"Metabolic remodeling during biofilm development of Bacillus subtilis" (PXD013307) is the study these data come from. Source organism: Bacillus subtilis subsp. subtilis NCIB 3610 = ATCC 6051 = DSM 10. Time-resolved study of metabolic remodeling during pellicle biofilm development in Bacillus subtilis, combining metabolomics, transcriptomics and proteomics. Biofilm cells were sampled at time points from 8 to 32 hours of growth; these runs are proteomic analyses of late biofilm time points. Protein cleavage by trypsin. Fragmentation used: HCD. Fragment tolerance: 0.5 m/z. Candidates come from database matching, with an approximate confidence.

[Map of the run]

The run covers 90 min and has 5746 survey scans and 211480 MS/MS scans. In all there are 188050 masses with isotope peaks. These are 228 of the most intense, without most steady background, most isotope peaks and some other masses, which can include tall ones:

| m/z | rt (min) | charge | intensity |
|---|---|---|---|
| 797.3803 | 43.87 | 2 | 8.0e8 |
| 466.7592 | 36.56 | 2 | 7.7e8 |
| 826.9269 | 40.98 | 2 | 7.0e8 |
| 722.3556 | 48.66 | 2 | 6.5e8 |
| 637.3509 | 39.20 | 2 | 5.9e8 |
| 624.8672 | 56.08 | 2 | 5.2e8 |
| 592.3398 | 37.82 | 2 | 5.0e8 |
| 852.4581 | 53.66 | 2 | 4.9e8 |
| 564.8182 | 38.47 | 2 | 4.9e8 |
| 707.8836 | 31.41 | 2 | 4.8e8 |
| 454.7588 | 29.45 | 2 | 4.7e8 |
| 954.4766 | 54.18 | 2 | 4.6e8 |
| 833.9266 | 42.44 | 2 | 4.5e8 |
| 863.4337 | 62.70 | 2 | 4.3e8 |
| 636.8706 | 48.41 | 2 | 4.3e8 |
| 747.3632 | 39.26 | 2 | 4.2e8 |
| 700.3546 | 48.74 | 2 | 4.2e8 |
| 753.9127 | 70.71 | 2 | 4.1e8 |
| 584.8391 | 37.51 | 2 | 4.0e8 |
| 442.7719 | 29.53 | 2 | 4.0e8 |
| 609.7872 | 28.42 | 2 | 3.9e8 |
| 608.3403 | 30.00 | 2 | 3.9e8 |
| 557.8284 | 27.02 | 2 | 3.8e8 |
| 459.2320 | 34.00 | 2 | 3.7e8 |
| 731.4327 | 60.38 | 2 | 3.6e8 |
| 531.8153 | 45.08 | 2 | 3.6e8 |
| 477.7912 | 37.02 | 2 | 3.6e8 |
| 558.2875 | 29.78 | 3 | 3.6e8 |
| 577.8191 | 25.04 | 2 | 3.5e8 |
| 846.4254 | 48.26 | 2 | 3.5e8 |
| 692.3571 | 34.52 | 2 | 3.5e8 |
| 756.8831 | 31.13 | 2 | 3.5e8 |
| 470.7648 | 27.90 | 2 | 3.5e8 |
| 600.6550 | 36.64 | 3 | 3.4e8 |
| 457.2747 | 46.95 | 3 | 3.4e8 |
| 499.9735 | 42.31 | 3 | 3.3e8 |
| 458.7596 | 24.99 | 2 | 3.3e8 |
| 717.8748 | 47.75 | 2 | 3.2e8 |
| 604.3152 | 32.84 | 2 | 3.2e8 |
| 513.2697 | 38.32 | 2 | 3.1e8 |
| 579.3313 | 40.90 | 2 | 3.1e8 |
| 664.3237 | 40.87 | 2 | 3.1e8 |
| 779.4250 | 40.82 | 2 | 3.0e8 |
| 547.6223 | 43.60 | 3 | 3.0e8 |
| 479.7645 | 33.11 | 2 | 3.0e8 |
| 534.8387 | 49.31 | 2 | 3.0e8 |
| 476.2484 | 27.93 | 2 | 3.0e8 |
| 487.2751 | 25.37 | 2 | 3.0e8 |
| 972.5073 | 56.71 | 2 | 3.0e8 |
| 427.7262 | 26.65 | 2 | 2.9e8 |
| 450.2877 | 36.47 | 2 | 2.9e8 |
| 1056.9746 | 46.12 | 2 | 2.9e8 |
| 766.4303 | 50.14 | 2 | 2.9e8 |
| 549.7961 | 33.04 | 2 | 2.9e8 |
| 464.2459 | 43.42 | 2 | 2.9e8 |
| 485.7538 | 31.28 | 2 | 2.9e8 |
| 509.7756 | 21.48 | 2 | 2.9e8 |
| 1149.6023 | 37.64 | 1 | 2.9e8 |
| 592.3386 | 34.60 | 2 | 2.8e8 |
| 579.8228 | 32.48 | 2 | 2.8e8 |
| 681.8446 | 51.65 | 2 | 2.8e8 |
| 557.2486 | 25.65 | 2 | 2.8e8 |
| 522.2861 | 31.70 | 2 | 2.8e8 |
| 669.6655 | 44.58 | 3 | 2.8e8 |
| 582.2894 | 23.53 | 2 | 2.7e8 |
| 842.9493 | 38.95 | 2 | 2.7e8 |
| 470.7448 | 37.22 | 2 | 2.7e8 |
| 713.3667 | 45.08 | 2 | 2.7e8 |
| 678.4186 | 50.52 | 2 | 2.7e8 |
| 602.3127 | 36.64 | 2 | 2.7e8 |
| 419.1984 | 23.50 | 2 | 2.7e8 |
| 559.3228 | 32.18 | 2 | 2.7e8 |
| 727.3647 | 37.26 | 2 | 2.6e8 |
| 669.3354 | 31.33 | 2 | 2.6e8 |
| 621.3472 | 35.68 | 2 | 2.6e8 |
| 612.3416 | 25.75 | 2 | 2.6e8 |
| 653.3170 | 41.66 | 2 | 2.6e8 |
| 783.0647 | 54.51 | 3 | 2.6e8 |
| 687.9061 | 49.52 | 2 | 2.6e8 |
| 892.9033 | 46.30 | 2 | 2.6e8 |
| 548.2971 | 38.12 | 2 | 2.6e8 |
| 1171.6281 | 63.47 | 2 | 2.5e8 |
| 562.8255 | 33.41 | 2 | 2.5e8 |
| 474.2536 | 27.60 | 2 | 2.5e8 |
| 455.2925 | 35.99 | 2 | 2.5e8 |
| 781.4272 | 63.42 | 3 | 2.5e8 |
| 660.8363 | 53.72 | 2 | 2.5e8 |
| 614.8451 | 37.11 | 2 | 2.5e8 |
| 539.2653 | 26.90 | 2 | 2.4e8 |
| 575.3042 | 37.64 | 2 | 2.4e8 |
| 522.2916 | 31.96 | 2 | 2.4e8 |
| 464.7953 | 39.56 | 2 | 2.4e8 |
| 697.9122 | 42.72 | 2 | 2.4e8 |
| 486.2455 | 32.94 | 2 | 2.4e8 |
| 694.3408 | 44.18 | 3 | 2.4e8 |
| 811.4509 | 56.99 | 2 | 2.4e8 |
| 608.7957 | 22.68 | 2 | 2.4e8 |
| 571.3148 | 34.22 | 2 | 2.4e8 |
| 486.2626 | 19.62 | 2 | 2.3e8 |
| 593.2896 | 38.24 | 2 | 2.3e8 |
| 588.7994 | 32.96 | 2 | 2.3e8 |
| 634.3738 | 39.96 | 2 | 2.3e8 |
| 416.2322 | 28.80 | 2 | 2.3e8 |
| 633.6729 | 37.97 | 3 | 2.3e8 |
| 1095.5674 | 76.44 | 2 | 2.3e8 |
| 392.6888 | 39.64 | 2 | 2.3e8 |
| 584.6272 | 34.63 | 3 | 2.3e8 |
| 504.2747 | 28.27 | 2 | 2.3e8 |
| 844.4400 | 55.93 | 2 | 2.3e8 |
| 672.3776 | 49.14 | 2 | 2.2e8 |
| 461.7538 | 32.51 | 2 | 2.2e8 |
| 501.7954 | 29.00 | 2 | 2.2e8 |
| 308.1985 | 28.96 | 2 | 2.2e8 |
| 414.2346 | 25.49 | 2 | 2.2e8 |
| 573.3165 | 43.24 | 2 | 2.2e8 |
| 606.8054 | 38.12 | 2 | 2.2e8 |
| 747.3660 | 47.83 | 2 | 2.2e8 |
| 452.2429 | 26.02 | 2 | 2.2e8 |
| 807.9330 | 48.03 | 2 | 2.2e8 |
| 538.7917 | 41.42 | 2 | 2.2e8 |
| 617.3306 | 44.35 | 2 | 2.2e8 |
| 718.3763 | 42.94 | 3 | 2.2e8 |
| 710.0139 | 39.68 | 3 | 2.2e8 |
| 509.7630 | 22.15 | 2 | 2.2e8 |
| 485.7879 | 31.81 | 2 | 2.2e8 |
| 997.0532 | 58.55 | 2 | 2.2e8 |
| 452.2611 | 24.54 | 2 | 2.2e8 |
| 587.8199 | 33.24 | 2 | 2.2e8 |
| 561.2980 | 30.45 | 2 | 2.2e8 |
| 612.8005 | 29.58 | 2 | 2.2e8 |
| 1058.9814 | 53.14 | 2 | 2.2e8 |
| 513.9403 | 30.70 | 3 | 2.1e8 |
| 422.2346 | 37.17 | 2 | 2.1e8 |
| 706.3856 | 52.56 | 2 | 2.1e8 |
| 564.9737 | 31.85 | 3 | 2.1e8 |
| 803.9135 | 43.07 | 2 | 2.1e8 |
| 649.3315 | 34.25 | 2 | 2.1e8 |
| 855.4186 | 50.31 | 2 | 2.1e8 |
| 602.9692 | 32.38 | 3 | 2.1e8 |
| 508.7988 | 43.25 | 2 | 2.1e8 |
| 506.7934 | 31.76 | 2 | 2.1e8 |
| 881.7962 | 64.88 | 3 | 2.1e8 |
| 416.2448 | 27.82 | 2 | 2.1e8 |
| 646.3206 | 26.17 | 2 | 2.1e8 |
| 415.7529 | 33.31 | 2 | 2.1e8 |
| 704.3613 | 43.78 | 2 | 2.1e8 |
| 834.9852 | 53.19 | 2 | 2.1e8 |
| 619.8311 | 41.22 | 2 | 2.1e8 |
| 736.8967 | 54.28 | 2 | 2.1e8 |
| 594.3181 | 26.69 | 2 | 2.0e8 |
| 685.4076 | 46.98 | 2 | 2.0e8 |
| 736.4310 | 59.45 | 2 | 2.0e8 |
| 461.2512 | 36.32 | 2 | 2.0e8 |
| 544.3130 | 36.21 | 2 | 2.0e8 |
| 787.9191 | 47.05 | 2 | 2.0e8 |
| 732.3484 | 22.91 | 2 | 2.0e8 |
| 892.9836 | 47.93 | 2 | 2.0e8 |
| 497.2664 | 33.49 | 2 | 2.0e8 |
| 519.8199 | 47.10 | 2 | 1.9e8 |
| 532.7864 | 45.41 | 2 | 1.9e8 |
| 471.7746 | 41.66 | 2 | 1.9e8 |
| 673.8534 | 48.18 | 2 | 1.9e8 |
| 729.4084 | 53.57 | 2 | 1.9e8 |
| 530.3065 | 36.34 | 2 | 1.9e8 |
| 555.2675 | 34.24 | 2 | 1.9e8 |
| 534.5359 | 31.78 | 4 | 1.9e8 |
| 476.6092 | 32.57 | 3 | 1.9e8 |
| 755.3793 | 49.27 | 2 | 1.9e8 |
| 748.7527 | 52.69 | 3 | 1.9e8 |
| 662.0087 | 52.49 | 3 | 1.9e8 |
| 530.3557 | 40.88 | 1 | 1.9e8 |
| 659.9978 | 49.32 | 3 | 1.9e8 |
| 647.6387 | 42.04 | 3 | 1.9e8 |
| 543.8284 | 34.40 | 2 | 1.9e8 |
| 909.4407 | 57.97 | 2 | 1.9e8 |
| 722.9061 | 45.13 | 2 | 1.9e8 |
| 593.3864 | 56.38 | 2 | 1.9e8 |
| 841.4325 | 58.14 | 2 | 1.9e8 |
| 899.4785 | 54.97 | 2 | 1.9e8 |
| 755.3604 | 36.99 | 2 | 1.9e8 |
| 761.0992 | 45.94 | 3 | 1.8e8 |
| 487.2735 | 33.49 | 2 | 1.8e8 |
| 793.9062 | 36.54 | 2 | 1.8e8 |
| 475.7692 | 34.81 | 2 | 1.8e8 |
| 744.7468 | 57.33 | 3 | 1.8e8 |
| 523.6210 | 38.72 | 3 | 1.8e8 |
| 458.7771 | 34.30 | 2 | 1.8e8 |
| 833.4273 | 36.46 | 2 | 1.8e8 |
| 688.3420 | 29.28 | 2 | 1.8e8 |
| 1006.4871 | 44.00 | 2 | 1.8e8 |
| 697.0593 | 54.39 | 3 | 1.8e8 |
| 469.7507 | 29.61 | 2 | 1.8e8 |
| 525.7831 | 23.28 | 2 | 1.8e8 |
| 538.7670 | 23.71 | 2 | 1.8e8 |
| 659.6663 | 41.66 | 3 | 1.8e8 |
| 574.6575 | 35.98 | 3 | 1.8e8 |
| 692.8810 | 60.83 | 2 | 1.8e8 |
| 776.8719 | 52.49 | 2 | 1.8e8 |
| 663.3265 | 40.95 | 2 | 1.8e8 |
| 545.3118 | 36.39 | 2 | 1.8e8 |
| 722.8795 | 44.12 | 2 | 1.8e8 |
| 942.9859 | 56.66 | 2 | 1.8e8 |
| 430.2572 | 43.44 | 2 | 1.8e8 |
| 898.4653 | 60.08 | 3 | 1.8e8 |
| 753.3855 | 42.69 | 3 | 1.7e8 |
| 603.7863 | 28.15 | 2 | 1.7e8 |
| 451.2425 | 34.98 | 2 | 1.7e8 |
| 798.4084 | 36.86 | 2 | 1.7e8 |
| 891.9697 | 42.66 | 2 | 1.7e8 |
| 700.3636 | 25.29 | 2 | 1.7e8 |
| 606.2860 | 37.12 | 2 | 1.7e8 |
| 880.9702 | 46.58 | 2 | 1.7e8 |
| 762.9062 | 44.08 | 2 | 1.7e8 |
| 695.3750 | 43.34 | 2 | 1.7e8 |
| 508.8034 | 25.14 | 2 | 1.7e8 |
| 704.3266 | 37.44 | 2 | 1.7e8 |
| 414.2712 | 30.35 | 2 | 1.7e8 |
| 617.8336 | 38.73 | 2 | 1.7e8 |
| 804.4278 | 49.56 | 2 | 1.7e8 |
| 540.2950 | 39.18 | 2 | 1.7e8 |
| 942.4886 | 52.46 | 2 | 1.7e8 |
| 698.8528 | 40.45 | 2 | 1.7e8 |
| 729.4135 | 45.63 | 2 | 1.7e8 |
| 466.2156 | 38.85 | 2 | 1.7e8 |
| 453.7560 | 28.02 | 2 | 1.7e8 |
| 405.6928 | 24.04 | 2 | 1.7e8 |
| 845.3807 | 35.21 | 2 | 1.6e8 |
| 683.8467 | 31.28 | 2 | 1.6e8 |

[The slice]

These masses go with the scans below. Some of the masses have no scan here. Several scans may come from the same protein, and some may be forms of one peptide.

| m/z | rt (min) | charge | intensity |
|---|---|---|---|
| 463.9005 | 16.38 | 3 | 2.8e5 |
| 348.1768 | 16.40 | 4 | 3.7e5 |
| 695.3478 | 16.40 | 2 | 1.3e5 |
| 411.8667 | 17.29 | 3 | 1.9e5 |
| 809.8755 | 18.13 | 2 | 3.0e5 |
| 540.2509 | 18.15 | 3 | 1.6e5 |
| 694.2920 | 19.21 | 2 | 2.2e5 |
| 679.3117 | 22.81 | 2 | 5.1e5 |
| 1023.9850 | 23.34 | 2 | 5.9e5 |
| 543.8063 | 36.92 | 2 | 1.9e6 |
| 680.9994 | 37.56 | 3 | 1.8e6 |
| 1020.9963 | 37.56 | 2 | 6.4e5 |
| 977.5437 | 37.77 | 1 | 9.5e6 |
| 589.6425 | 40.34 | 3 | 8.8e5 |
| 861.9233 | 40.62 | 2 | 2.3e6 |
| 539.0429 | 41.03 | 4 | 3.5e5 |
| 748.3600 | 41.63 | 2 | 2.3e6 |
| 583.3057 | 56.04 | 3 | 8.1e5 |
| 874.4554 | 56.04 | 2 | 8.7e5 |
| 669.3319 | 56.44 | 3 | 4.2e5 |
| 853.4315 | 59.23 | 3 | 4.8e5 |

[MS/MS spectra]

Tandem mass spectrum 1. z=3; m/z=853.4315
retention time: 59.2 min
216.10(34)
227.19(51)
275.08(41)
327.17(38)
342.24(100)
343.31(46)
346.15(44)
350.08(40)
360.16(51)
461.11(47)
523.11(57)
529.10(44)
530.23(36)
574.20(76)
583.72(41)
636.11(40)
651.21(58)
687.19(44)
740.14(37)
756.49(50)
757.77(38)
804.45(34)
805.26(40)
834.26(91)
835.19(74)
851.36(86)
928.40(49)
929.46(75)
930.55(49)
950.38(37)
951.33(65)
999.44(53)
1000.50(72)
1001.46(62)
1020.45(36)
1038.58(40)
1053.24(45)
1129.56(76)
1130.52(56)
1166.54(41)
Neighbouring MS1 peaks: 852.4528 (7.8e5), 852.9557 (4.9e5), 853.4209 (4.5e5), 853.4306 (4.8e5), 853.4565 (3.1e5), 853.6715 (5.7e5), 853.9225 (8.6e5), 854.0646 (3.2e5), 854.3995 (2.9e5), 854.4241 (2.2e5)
Fragment matches:
y4	523.11
y5	636.11
y7	851.36
y8	950.38
b8	1053.24
b9	1166.54
b9^2+	583.72
b13^2+	804.45
a3	350.08
Candidate sequences:
- FTEFERNELITNLVNTLSTC(cam)R with an M+1 precursor (90%)
Source protein: Catalase X (katX, P94377)

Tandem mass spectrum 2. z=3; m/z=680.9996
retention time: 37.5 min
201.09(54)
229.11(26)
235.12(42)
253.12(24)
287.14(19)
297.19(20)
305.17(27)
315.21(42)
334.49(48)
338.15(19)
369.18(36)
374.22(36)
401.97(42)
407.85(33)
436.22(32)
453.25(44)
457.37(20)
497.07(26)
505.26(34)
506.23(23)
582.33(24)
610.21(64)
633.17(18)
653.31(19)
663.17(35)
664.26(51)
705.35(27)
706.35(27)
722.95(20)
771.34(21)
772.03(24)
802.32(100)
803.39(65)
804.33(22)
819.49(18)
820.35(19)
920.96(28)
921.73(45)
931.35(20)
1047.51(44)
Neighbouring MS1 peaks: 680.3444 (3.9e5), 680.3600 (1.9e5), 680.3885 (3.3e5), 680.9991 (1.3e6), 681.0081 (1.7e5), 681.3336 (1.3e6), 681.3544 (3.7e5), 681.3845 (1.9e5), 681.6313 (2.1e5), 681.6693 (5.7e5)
Fragment matches:
y4	374.22
y5	505.26
y5^2+	253.12
y7	705.35
y8	802.32
y8^2+	401.97
y9	931.35
y13^2+	722.95
y14^2+	771.34
y17^2+	920.96
b2	201.09
y9-H2O^2+	457.37
y15-H2O^2+	819.49
a7	706.35
y8 iso1	803.39
Candidate sequences:
- AEGQNPHVNYEPSIMGGLK (90%)
Source protein: Catalase X (katX, P94377)

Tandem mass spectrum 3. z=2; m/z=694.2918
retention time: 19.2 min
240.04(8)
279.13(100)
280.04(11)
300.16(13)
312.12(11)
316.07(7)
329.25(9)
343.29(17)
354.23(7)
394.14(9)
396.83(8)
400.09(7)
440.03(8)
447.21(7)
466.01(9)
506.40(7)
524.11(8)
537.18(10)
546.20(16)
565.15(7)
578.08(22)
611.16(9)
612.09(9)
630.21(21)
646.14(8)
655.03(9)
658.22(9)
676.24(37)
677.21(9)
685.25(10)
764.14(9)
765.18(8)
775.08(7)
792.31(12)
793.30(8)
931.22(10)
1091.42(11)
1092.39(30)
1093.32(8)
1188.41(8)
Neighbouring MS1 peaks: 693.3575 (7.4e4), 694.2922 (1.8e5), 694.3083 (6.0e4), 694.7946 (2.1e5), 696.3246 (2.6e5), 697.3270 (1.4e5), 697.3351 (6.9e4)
Fragment matches:
y2	279.13
y3	394.14
y5	578.08
y8	931.22
y11^2+	630.21
b3	329.25
b3-NH3	312.12
b4-NH3	440.03
b7-H2O	792.31
b10-H2O	1091.42
b10-NH3	1092.39
p-H2O^2+	685.25
b10-NH3 iso1	1093.32
Candidate sequences:
- QAEQESHPSDPY (99%)
Source protein: Catalase X (katX, P94377)

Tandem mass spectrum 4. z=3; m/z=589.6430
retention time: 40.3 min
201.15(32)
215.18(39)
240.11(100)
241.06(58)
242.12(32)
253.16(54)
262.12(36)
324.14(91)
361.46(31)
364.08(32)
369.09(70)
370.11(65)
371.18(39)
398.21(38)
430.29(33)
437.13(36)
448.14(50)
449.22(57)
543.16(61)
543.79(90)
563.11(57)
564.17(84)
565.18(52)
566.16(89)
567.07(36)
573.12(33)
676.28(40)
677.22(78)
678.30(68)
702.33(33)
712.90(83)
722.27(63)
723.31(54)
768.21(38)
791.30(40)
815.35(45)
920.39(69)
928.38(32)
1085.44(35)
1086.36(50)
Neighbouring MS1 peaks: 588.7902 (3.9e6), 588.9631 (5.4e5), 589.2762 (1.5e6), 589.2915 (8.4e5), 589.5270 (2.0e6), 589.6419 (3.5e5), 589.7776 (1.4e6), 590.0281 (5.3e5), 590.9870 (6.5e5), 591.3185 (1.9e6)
Fragment matches:
y5	573.12
y6	702.33
y7	815.35
y8	928.38
y13^2+	712.90
b2	215.18
b13^2+	677.22
Candidate sequences:
- TLQPGDQVILEASHMK (90%)
Source protein: Uncharacterized protein YdhK (ydhK, O05503)

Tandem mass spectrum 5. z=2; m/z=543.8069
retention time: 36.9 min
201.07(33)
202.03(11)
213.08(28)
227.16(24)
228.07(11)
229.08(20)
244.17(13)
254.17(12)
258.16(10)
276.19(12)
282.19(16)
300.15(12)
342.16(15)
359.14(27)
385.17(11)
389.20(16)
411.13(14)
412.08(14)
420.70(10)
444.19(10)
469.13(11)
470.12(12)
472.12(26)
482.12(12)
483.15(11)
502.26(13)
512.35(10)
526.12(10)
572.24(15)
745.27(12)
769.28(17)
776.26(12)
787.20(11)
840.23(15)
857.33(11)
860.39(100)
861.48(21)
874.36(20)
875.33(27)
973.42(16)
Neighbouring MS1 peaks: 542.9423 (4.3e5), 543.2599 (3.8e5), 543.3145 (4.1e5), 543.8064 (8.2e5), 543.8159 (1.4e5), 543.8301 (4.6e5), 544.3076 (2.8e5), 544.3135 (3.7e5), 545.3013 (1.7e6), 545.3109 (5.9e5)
Fragment matches:
y2	276.19
y3	389.20
y4	502.26
y6	745.27
y7	860.39
y8	973.42
b2	227.16
b3	342.16
b4	470.12
y7 iso1	861.48
Candidate sequences:
- LIDQDLLEK (99%)
Source protein: Uncharacterized protein YpbG (ypbG, P50733)

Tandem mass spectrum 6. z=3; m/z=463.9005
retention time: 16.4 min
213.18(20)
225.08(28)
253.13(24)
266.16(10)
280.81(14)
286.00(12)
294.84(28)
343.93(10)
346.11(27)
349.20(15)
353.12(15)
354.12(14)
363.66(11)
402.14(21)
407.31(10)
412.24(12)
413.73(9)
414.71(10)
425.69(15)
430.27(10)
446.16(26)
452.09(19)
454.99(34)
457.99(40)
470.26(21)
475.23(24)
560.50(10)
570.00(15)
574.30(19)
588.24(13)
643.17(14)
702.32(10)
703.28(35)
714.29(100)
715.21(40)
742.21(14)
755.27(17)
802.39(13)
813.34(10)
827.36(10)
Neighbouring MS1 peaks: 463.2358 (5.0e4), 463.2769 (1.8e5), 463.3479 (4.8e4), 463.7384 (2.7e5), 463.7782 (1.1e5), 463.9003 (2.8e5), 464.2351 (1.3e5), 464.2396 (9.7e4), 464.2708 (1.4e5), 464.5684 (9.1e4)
Fragment matches:
y5	574.30
y6	703.28
y7	802.39
y8^2+	470.26
y11^3+	425.69
b2	253.13
b5	588.24
b5^2+	294.84
a2	225.08
y3 or y7^2+	402.14
p-H2O^3+	457.99
Candidate sequences:
- DHTPHVEGDVKR (99%)
Source protein: Catalase X (katX, P94377)

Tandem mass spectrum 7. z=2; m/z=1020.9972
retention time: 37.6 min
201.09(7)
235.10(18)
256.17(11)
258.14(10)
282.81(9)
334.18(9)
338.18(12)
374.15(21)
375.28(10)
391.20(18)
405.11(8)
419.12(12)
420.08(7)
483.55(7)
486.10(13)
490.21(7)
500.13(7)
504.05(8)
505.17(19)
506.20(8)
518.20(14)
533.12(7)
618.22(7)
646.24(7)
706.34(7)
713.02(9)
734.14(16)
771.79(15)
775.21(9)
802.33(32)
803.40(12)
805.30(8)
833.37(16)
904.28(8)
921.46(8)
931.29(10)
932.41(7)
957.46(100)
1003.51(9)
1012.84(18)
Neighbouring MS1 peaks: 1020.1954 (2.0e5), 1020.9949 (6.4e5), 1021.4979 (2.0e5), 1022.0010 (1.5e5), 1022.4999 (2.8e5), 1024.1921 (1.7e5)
The same neutral mass as scan 2, in a different charge state and at about the same time. The peaks in common include scan 2's b2, y4, y5, y8 and y9.
Fragment matches:
y4	374.15
y5	505.17
y6	618.22
y8	802.33
y9	931.29
b2	201.09
b3	258.14
b5	500.13
b7	734.14
b8	833.37
a7	706.34
a8	805.30
y5 iso1	506.20
y8 iso1	803.40
y9 iso1	932.41
Candidate sequences:
- AEGQNPHVNYEPSIMGGLK (99%)
Source protein: Catalase X (katX, P94377)

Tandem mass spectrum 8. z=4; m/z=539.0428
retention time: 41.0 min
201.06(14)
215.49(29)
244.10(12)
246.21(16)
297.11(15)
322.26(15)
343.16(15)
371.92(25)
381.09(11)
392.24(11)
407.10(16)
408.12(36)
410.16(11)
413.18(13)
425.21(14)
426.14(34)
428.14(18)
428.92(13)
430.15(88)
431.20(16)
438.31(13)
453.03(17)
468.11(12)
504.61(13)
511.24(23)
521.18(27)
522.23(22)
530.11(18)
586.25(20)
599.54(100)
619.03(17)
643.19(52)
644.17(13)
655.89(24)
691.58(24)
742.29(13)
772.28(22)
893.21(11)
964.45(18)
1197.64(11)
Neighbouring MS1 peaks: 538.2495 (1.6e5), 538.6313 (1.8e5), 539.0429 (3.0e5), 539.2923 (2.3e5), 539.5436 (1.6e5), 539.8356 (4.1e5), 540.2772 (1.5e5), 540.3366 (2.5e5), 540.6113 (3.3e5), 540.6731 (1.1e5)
Fragment matches:
y4	430.15
y4^2+	215.49
y6	586.25
y8	772.28
b5	530.11
b7	742.29
b7^2+	371.92
b8^2+	428.14
b12	1197.64
b12^2+	599.54
b13^2+	655.89
b14^2+	691.58
y5-H2O	511.24
b6^2+ or y7^2+	322.26
b6 or y7	643.19
y4 iso1	431.20
Candidate sequences:
- SHAPHLVIIGGDLAEGGVPSAR (99%)
Source protein: Uncharacterized protein YpbG (ypbG, P50733)

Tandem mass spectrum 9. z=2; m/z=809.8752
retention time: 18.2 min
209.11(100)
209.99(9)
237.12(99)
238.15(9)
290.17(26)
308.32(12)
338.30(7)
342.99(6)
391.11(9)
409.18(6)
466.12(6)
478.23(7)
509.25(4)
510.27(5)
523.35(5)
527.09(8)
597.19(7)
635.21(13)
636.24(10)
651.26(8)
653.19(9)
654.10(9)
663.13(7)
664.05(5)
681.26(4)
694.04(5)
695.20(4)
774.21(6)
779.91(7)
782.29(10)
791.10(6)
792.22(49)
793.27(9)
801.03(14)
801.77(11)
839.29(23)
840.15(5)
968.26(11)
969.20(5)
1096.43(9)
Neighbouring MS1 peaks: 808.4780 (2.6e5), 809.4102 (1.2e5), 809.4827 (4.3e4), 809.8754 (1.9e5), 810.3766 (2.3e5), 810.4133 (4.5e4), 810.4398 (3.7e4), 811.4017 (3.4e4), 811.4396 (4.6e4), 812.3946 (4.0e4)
Fragment matches:
y2	338.30
y3	466.12
y4	597.19
y6	782.29
y7	839.29
y8	968.26
y9	1096.43
b2	237.12
b4	409.18
b5	523.35
b6	651.26
b3-H2O	290.17
b4-H2O	391.11
a2	209.11
p-H2O^2+	801.03
p-NH3^2+	801.77
y7 iso1	840.15
y8 iso1	969.20
Candidate sequences:
- HVATNQEGGQMQYR (99%)
Source protein: Catalase X (katX, P94377)

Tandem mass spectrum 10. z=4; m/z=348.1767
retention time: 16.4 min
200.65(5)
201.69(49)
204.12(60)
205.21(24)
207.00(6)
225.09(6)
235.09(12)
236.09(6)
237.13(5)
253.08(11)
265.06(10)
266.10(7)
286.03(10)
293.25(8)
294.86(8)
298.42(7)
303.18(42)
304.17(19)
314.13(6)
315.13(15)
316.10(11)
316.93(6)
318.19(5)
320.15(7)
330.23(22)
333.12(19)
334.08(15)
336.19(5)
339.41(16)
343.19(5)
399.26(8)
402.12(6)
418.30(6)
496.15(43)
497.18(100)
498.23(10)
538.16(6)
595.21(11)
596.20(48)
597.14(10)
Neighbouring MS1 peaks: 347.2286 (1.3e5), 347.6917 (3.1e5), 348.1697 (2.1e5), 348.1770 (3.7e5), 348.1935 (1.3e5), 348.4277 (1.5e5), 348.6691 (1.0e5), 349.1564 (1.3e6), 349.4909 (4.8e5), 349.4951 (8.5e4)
Fragment matches:
y2	303.18
y3^2+	201.69
b2	253.08
b5^2+	294.86
b3-H2O	336.19
a2	225.09
b2-H2O or y6^3+	235.09
Candidate sequences:
- DHTPHVEGDVKR (90%)
Source protein: Catalase X (katX, P94377)

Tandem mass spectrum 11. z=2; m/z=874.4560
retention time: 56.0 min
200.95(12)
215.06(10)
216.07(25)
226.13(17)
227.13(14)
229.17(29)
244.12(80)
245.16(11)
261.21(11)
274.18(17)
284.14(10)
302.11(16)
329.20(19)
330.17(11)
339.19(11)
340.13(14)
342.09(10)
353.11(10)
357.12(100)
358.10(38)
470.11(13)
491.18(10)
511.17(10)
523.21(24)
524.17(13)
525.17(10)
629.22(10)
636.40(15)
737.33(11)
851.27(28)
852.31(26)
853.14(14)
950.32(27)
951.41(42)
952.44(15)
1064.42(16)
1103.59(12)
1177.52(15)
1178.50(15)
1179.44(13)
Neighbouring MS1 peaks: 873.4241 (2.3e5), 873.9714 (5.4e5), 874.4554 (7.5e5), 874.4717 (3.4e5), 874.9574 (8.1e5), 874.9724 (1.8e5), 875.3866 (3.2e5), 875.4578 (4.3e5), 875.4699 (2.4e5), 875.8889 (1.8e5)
Fragment matches:
y4	523.21
y5	636.40
y6	737.33
y7	851.27
y8	950.32
y10	1177.52
b2	244.12
b3	357.12
b4	470.11
b2-H2O	226.13
b3-H2O	339.19
b3-NH3	340.13
a2	216.07
a3	329.20
Candidate sequences:
- NELITNLVNTLSTC(cam)R (99%)
Source protein: Catalase X (katX, P94377)

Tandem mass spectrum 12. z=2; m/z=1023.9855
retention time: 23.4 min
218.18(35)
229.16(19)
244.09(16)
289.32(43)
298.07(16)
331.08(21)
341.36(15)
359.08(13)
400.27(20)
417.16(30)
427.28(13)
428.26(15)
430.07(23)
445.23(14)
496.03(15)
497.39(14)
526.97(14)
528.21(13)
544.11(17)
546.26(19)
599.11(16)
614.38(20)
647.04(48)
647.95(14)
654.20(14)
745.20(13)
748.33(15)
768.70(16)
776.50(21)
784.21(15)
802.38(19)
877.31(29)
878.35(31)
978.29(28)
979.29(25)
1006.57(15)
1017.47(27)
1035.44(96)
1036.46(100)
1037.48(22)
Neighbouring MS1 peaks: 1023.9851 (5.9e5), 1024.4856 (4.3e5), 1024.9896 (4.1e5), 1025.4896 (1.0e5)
Fragment matches:
y2	218.18
y3	289.32
y4	417.16
y5	546.26
y6	647.04
y7	776.50
y8	877.31
y9	978.29
y10	1035.44
b4	430.07
b5	544.11
b7	745.20
b8	802.38
y10-H2O	1017.47
b3-H2O	298.07
b5-NH3	526.97
b8-H2O	784.21
y6 iso1	647.95
Candidate sequences:
- VSENNSNGPIGTTETEQAAK (99%)
Source protein: Catalase X (katX, P94377)

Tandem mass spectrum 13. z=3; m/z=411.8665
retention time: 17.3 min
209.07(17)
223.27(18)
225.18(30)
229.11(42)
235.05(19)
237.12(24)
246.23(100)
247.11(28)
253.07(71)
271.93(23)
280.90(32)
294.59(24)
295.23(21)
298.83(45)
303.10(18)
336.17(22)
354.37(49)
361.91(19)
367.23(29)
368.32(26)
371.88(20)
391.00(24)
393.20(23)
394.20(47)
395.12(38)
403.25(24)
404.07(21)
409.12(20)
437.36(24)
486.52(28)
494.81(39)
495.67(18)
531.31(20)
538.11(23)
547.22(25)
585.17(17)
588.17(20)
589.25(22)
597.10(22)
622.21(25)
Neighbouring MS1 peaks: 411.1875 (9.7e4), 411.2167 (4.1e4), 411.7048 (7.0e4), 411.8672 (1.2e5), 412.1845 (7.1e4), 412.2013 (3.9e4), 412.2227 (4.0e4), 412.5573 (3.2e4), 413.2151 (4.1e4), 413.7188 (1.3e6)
Relative to scan 6, this peptide measures about 156.10 Da lighter. Recurring here: that scan's b2 and b5. Moved by the same mass: scan 6's y6 to 547.22 (y5 here).
Fragment matches:
y2	246.23
y5	547.22
b2	253.07
b3	354.37
b5	588.17
b8^2+	437.36
b9^2+	494.81
b2-H2O	235.05
b3-H2O	336.17
a2	225.18
b5^2+ or y8^3+	294.59
Candidate sequences:
- DHTPHVEGDVK (98%)
Source protein: Catalase X (katX, P94377)

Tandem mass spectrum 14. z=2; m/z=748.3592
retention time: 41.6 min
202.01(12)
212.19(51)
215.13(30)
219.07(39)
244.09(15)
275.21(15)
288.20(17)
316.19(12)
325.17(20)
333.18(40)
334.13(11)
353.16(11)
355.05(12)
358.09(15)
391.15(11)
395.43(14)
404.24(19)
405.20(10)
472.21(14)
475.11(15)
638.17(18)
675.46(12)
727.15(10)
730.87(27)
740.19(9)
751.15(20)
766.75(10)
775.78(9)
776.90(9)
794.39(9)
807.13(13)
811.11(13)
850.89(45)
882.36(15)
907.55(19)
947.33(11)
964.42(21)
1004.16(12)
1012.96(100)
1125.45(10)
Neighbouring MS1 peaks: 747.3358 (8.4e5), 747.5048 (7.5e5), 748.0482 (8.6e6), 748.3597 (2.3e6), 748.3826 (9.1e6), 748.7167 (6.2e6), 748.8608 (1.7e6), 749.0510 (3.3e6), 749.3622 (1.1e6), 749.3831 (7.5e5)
Fragment matches:
y5	638.17
y6	751.15
y7	882.36
y9	1125.45
b3-H2O	353.16
b6-H2O	727.15
a2	215.13
Candidate sequences:
- EIQDQMIENFTK (90%)
Source protein: Catalase X (katX, P94377)

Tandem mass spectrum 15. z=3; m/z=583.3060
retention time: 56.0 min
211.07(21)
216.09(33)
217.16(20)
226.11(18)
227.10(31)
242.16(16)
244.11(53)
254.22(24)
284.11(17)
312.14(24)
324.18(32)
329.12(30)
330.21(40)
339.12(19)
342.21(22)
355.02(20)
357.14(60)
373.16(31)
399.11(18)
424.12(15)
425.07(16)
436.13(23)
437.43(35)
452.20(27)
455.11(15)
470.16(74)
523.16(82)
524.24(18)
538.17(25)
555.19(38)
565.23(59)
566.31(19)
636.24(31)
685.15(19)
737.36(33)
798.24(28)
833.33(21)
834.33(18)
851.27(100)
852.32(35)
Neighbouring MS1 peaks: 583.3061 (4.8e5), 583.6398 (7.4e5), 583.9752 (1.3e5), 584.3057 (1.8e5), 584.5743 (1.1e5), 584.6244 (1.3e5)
Same neutral mass as scan 11, in a different charge state and at about the same time. The peaks in common include scan 11's b2, b3, b4, y4, y5, y6 and y7.
Fragment matches:
y3	436.13
y4	523.16
y5	636.24
y6	737.36
y7	851.27
b2	244.11
b3	357.14
b4	470.16
b6	685.15
b7	798.24
y7-H2O	833.33
b2-H2O	226.11
b3-H2O	339.12
b4-H2O	452.20
a2	216.09
a3	329.12
y4 iso1	524.24
y7 iso1	852.32
Candidate sequences:
- NELITNLVNTLSTC(cam)R (99%)
Source protein: Catalase X (katX, P94377)

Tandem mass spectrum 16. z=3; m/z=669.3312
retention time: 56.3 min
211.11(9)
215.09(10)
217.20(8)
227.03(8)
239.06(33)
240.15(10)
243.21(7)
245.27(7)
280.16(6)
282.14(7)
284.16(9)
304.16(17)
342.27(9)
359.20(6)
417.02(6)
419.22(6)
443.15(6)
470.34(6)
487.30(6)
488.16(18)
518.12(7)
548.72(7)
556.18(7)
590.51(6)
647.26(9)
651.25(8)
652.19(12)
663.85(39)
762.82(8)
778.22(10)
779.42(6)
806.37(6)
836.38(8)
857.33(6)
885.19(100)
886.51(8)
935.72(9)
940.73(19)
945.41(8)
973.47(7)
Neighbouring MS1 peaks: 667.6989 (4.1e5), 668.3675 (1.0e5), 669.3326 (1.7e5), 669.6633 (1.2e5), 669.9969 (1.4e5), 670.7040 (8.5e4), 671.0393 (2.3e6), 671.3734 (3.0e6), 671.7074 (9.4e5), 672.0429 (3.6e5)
Fragment matches: none
Candidate sequences: unidentified

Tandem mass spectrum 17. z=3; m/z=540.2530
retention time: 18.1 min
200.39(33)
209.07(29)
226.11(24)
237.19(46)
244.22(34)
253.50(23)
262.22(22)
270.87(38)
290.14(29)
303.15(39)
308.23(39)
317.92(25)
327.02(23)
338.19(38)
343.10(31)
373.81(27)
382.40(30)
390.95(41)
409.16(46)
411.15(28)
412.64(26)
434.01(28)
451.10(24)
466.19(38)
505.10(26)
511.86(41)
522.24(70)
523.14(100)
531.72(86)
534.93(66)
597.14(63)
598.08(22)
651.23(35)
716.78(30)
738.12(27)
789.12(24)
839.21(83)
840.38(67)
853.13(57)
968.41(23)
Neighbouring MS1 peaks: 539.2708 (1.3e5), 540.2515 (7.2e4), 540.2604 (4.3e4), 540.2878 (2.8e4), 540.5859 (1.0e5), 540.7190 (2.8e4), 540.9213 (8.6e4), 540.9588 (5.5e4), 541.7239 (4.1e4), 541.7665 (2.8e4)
The same neutral mass as scan 9, at another charge and at about the same time. Shared peaks include scan 9's b4, b5, b6, y2, y3, y4, y7 and y8.
Fragment matches:
y2	338.19
y3	466.19
y4	597.14
y7	839.21
y8	968.41
b2	237.19
b3	308.23
b4	409.16
b5	523.14
b5^2+	262.22
b6	651.23
b7^2+	390.95
b10^2+	511.86
b3-H2O	290.14
b5-H2O	505.10
a2	209.07
y4 iso1	598.08
Candidate sequences:
- HVATNQEGGQMQYR (99%)
Source protein: Catalase X (katX, P94377)

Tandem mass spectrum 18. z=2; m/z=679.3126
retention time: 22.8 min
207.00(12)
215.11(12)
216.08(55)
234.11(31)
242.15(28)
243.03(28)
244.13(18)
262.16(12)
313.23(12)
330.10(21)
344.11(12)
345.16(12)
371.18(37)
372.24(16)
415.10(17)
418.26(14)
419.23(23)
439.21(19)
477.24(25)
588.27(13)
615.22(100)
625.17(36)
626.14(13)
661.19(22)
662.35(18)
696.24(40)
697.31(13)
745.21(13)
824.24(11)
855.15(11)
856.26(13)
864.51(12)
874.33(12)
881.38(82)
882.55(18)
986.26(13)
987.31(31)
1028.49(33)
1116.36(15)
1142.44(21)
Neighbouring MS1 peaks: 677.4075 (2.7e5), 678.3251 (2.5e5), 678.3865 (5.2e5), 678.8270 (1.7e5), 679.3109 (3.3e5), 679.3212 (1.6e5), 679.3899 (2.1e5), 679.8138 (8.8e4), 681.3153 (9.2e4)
Fragment matches:
y3	439.21
y5	625.17
y6	696.24
y7	824.24
y8	881.38
y9	1028.49
y10	1142.44
b2	216.08
b3	330.10
b4	477.24
b3-NH3	313.23
y5 iso1	626.14
y6 iso1	697.31
y8 iso1	882.55
Candidate sequences:
- TNNFGQAGETYR (99%)
Source protein: Catalase X (katX, P94377)

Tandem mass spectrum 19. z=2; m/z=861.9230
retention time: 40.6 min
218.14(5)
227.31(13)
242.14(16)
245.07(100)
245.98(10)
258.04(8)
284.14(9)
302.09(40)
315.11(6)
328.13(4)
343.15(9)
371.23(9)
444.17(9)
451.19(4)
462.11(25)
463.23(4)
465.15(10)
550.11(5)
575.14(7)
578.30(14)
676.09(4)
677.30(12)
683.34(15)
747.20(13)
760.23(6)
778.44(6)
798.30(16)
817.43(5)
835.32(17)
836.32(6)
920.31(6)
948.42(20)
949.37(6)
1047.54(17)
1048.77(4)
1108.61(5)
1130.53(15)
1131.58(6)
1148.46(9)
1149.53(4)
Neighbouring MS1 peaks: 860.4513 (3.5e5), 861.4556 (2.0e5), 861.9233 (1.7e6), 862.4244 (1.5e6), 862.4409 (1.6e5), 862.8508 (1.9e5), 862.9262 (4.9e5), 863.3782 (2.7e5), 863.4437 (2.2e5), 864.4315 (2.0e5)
Fragment matches:
y2	245.07
y3	302.09
y4	462.11
y5	575.14
y12^2+	677.30
b3	242.14
b4	371.23
b8	835.32
b9	948.42
b10	1047.54
b11	1148.46
y3-H2O	284.14
y4-H2O	444.17
y10-H2O	1108.61
b5-NH3	451.19
b8-H2O	817.43
b11-H2O	1130.53
a4	343.15
y4 iso1	463.23
b8 iso1	836.32
b9 iso1	949.37
b11-H2O iso1	1131.58
b11 iso1	1149.53
Candidate sequences:
- LGAEPETHIVTLC(cam)GPE (99%)
Source protein: Uncharacterized protein YpbG (ypbG, P50733)

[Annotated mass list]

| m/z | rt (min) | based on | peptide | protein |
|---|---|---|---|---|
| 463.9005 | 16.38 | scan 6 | DHTPHVEGDVKR | katX |
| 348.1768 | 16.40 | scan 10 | DHTPHVEGDVKR | katX |
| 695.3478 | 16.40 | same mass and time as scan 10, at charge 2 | DHTPHVEGDVKR | katX |
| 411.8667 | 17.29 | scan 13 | DHTPHVEGDVK | katX |
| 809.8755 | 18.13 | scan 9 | HVATNQEGGQMQYR | katX |
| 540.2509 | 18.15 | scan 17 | HVATNQEGGQMQYR | katX |
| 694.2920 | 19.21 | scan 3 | QAEQESHPSDPY | katX |
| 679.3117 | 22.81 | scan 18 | TNNFGQAGETYR | katX |
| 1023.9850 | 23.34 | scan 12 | VSENNSNGPIGTTETEQAAK | katX |
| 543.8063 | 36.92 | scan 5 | LIDQDLLEK | ypbG |
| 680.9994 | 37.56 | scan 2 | AEGQNPHVNYEPSIMGGLK | katX |
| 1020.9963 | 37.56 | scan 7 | AEGQNPHVNYEPSIMGGLK | katX |
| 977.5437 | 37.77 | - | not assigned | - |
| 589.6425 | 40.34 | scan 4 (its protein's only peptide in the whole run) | TLQPGDQVILEASHMK | ydhK (rests on one peptide) |
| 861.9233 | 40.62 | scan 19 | LGAEPETHIVTLC(cam)GPE | ypbG |
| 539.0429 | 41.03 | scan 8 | SHAPHLVIIGGDLAEGGVPSAR | ypbG |
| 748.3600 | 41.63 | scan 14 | EIQDQMIENFTK | katX |
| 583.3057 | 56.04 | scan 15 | NELITNLVNTLSTC(cam)R | katX |
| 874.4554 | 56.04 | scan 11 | NELITNLVNTLSTC(cam)R | katX |
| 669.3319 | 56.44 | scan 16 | not assigned | - |
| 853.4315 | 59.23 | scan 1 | FTEFERNELITNLVNTLSTC(cam)R with an M+1 precursor | katX |

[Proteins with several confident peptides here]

- Scans 1, 2, 3, 6, 7, 9, 10, 11, 12, 13, 14, 15, 17 and 18: 10 peptides of Catalase X (katX, P94377). These scans cover residues 394-407, 411-429, 437-448, 454-465, 467-487, 489-500 and 516-547 of its 547 residues.
- Scans 5, 8 and 19: 3 peptides of Uncharacterized protein YpbG (ypbG, P50733). These scans cover residues 59-67, 70-91 and 244-259 of its 259 residues.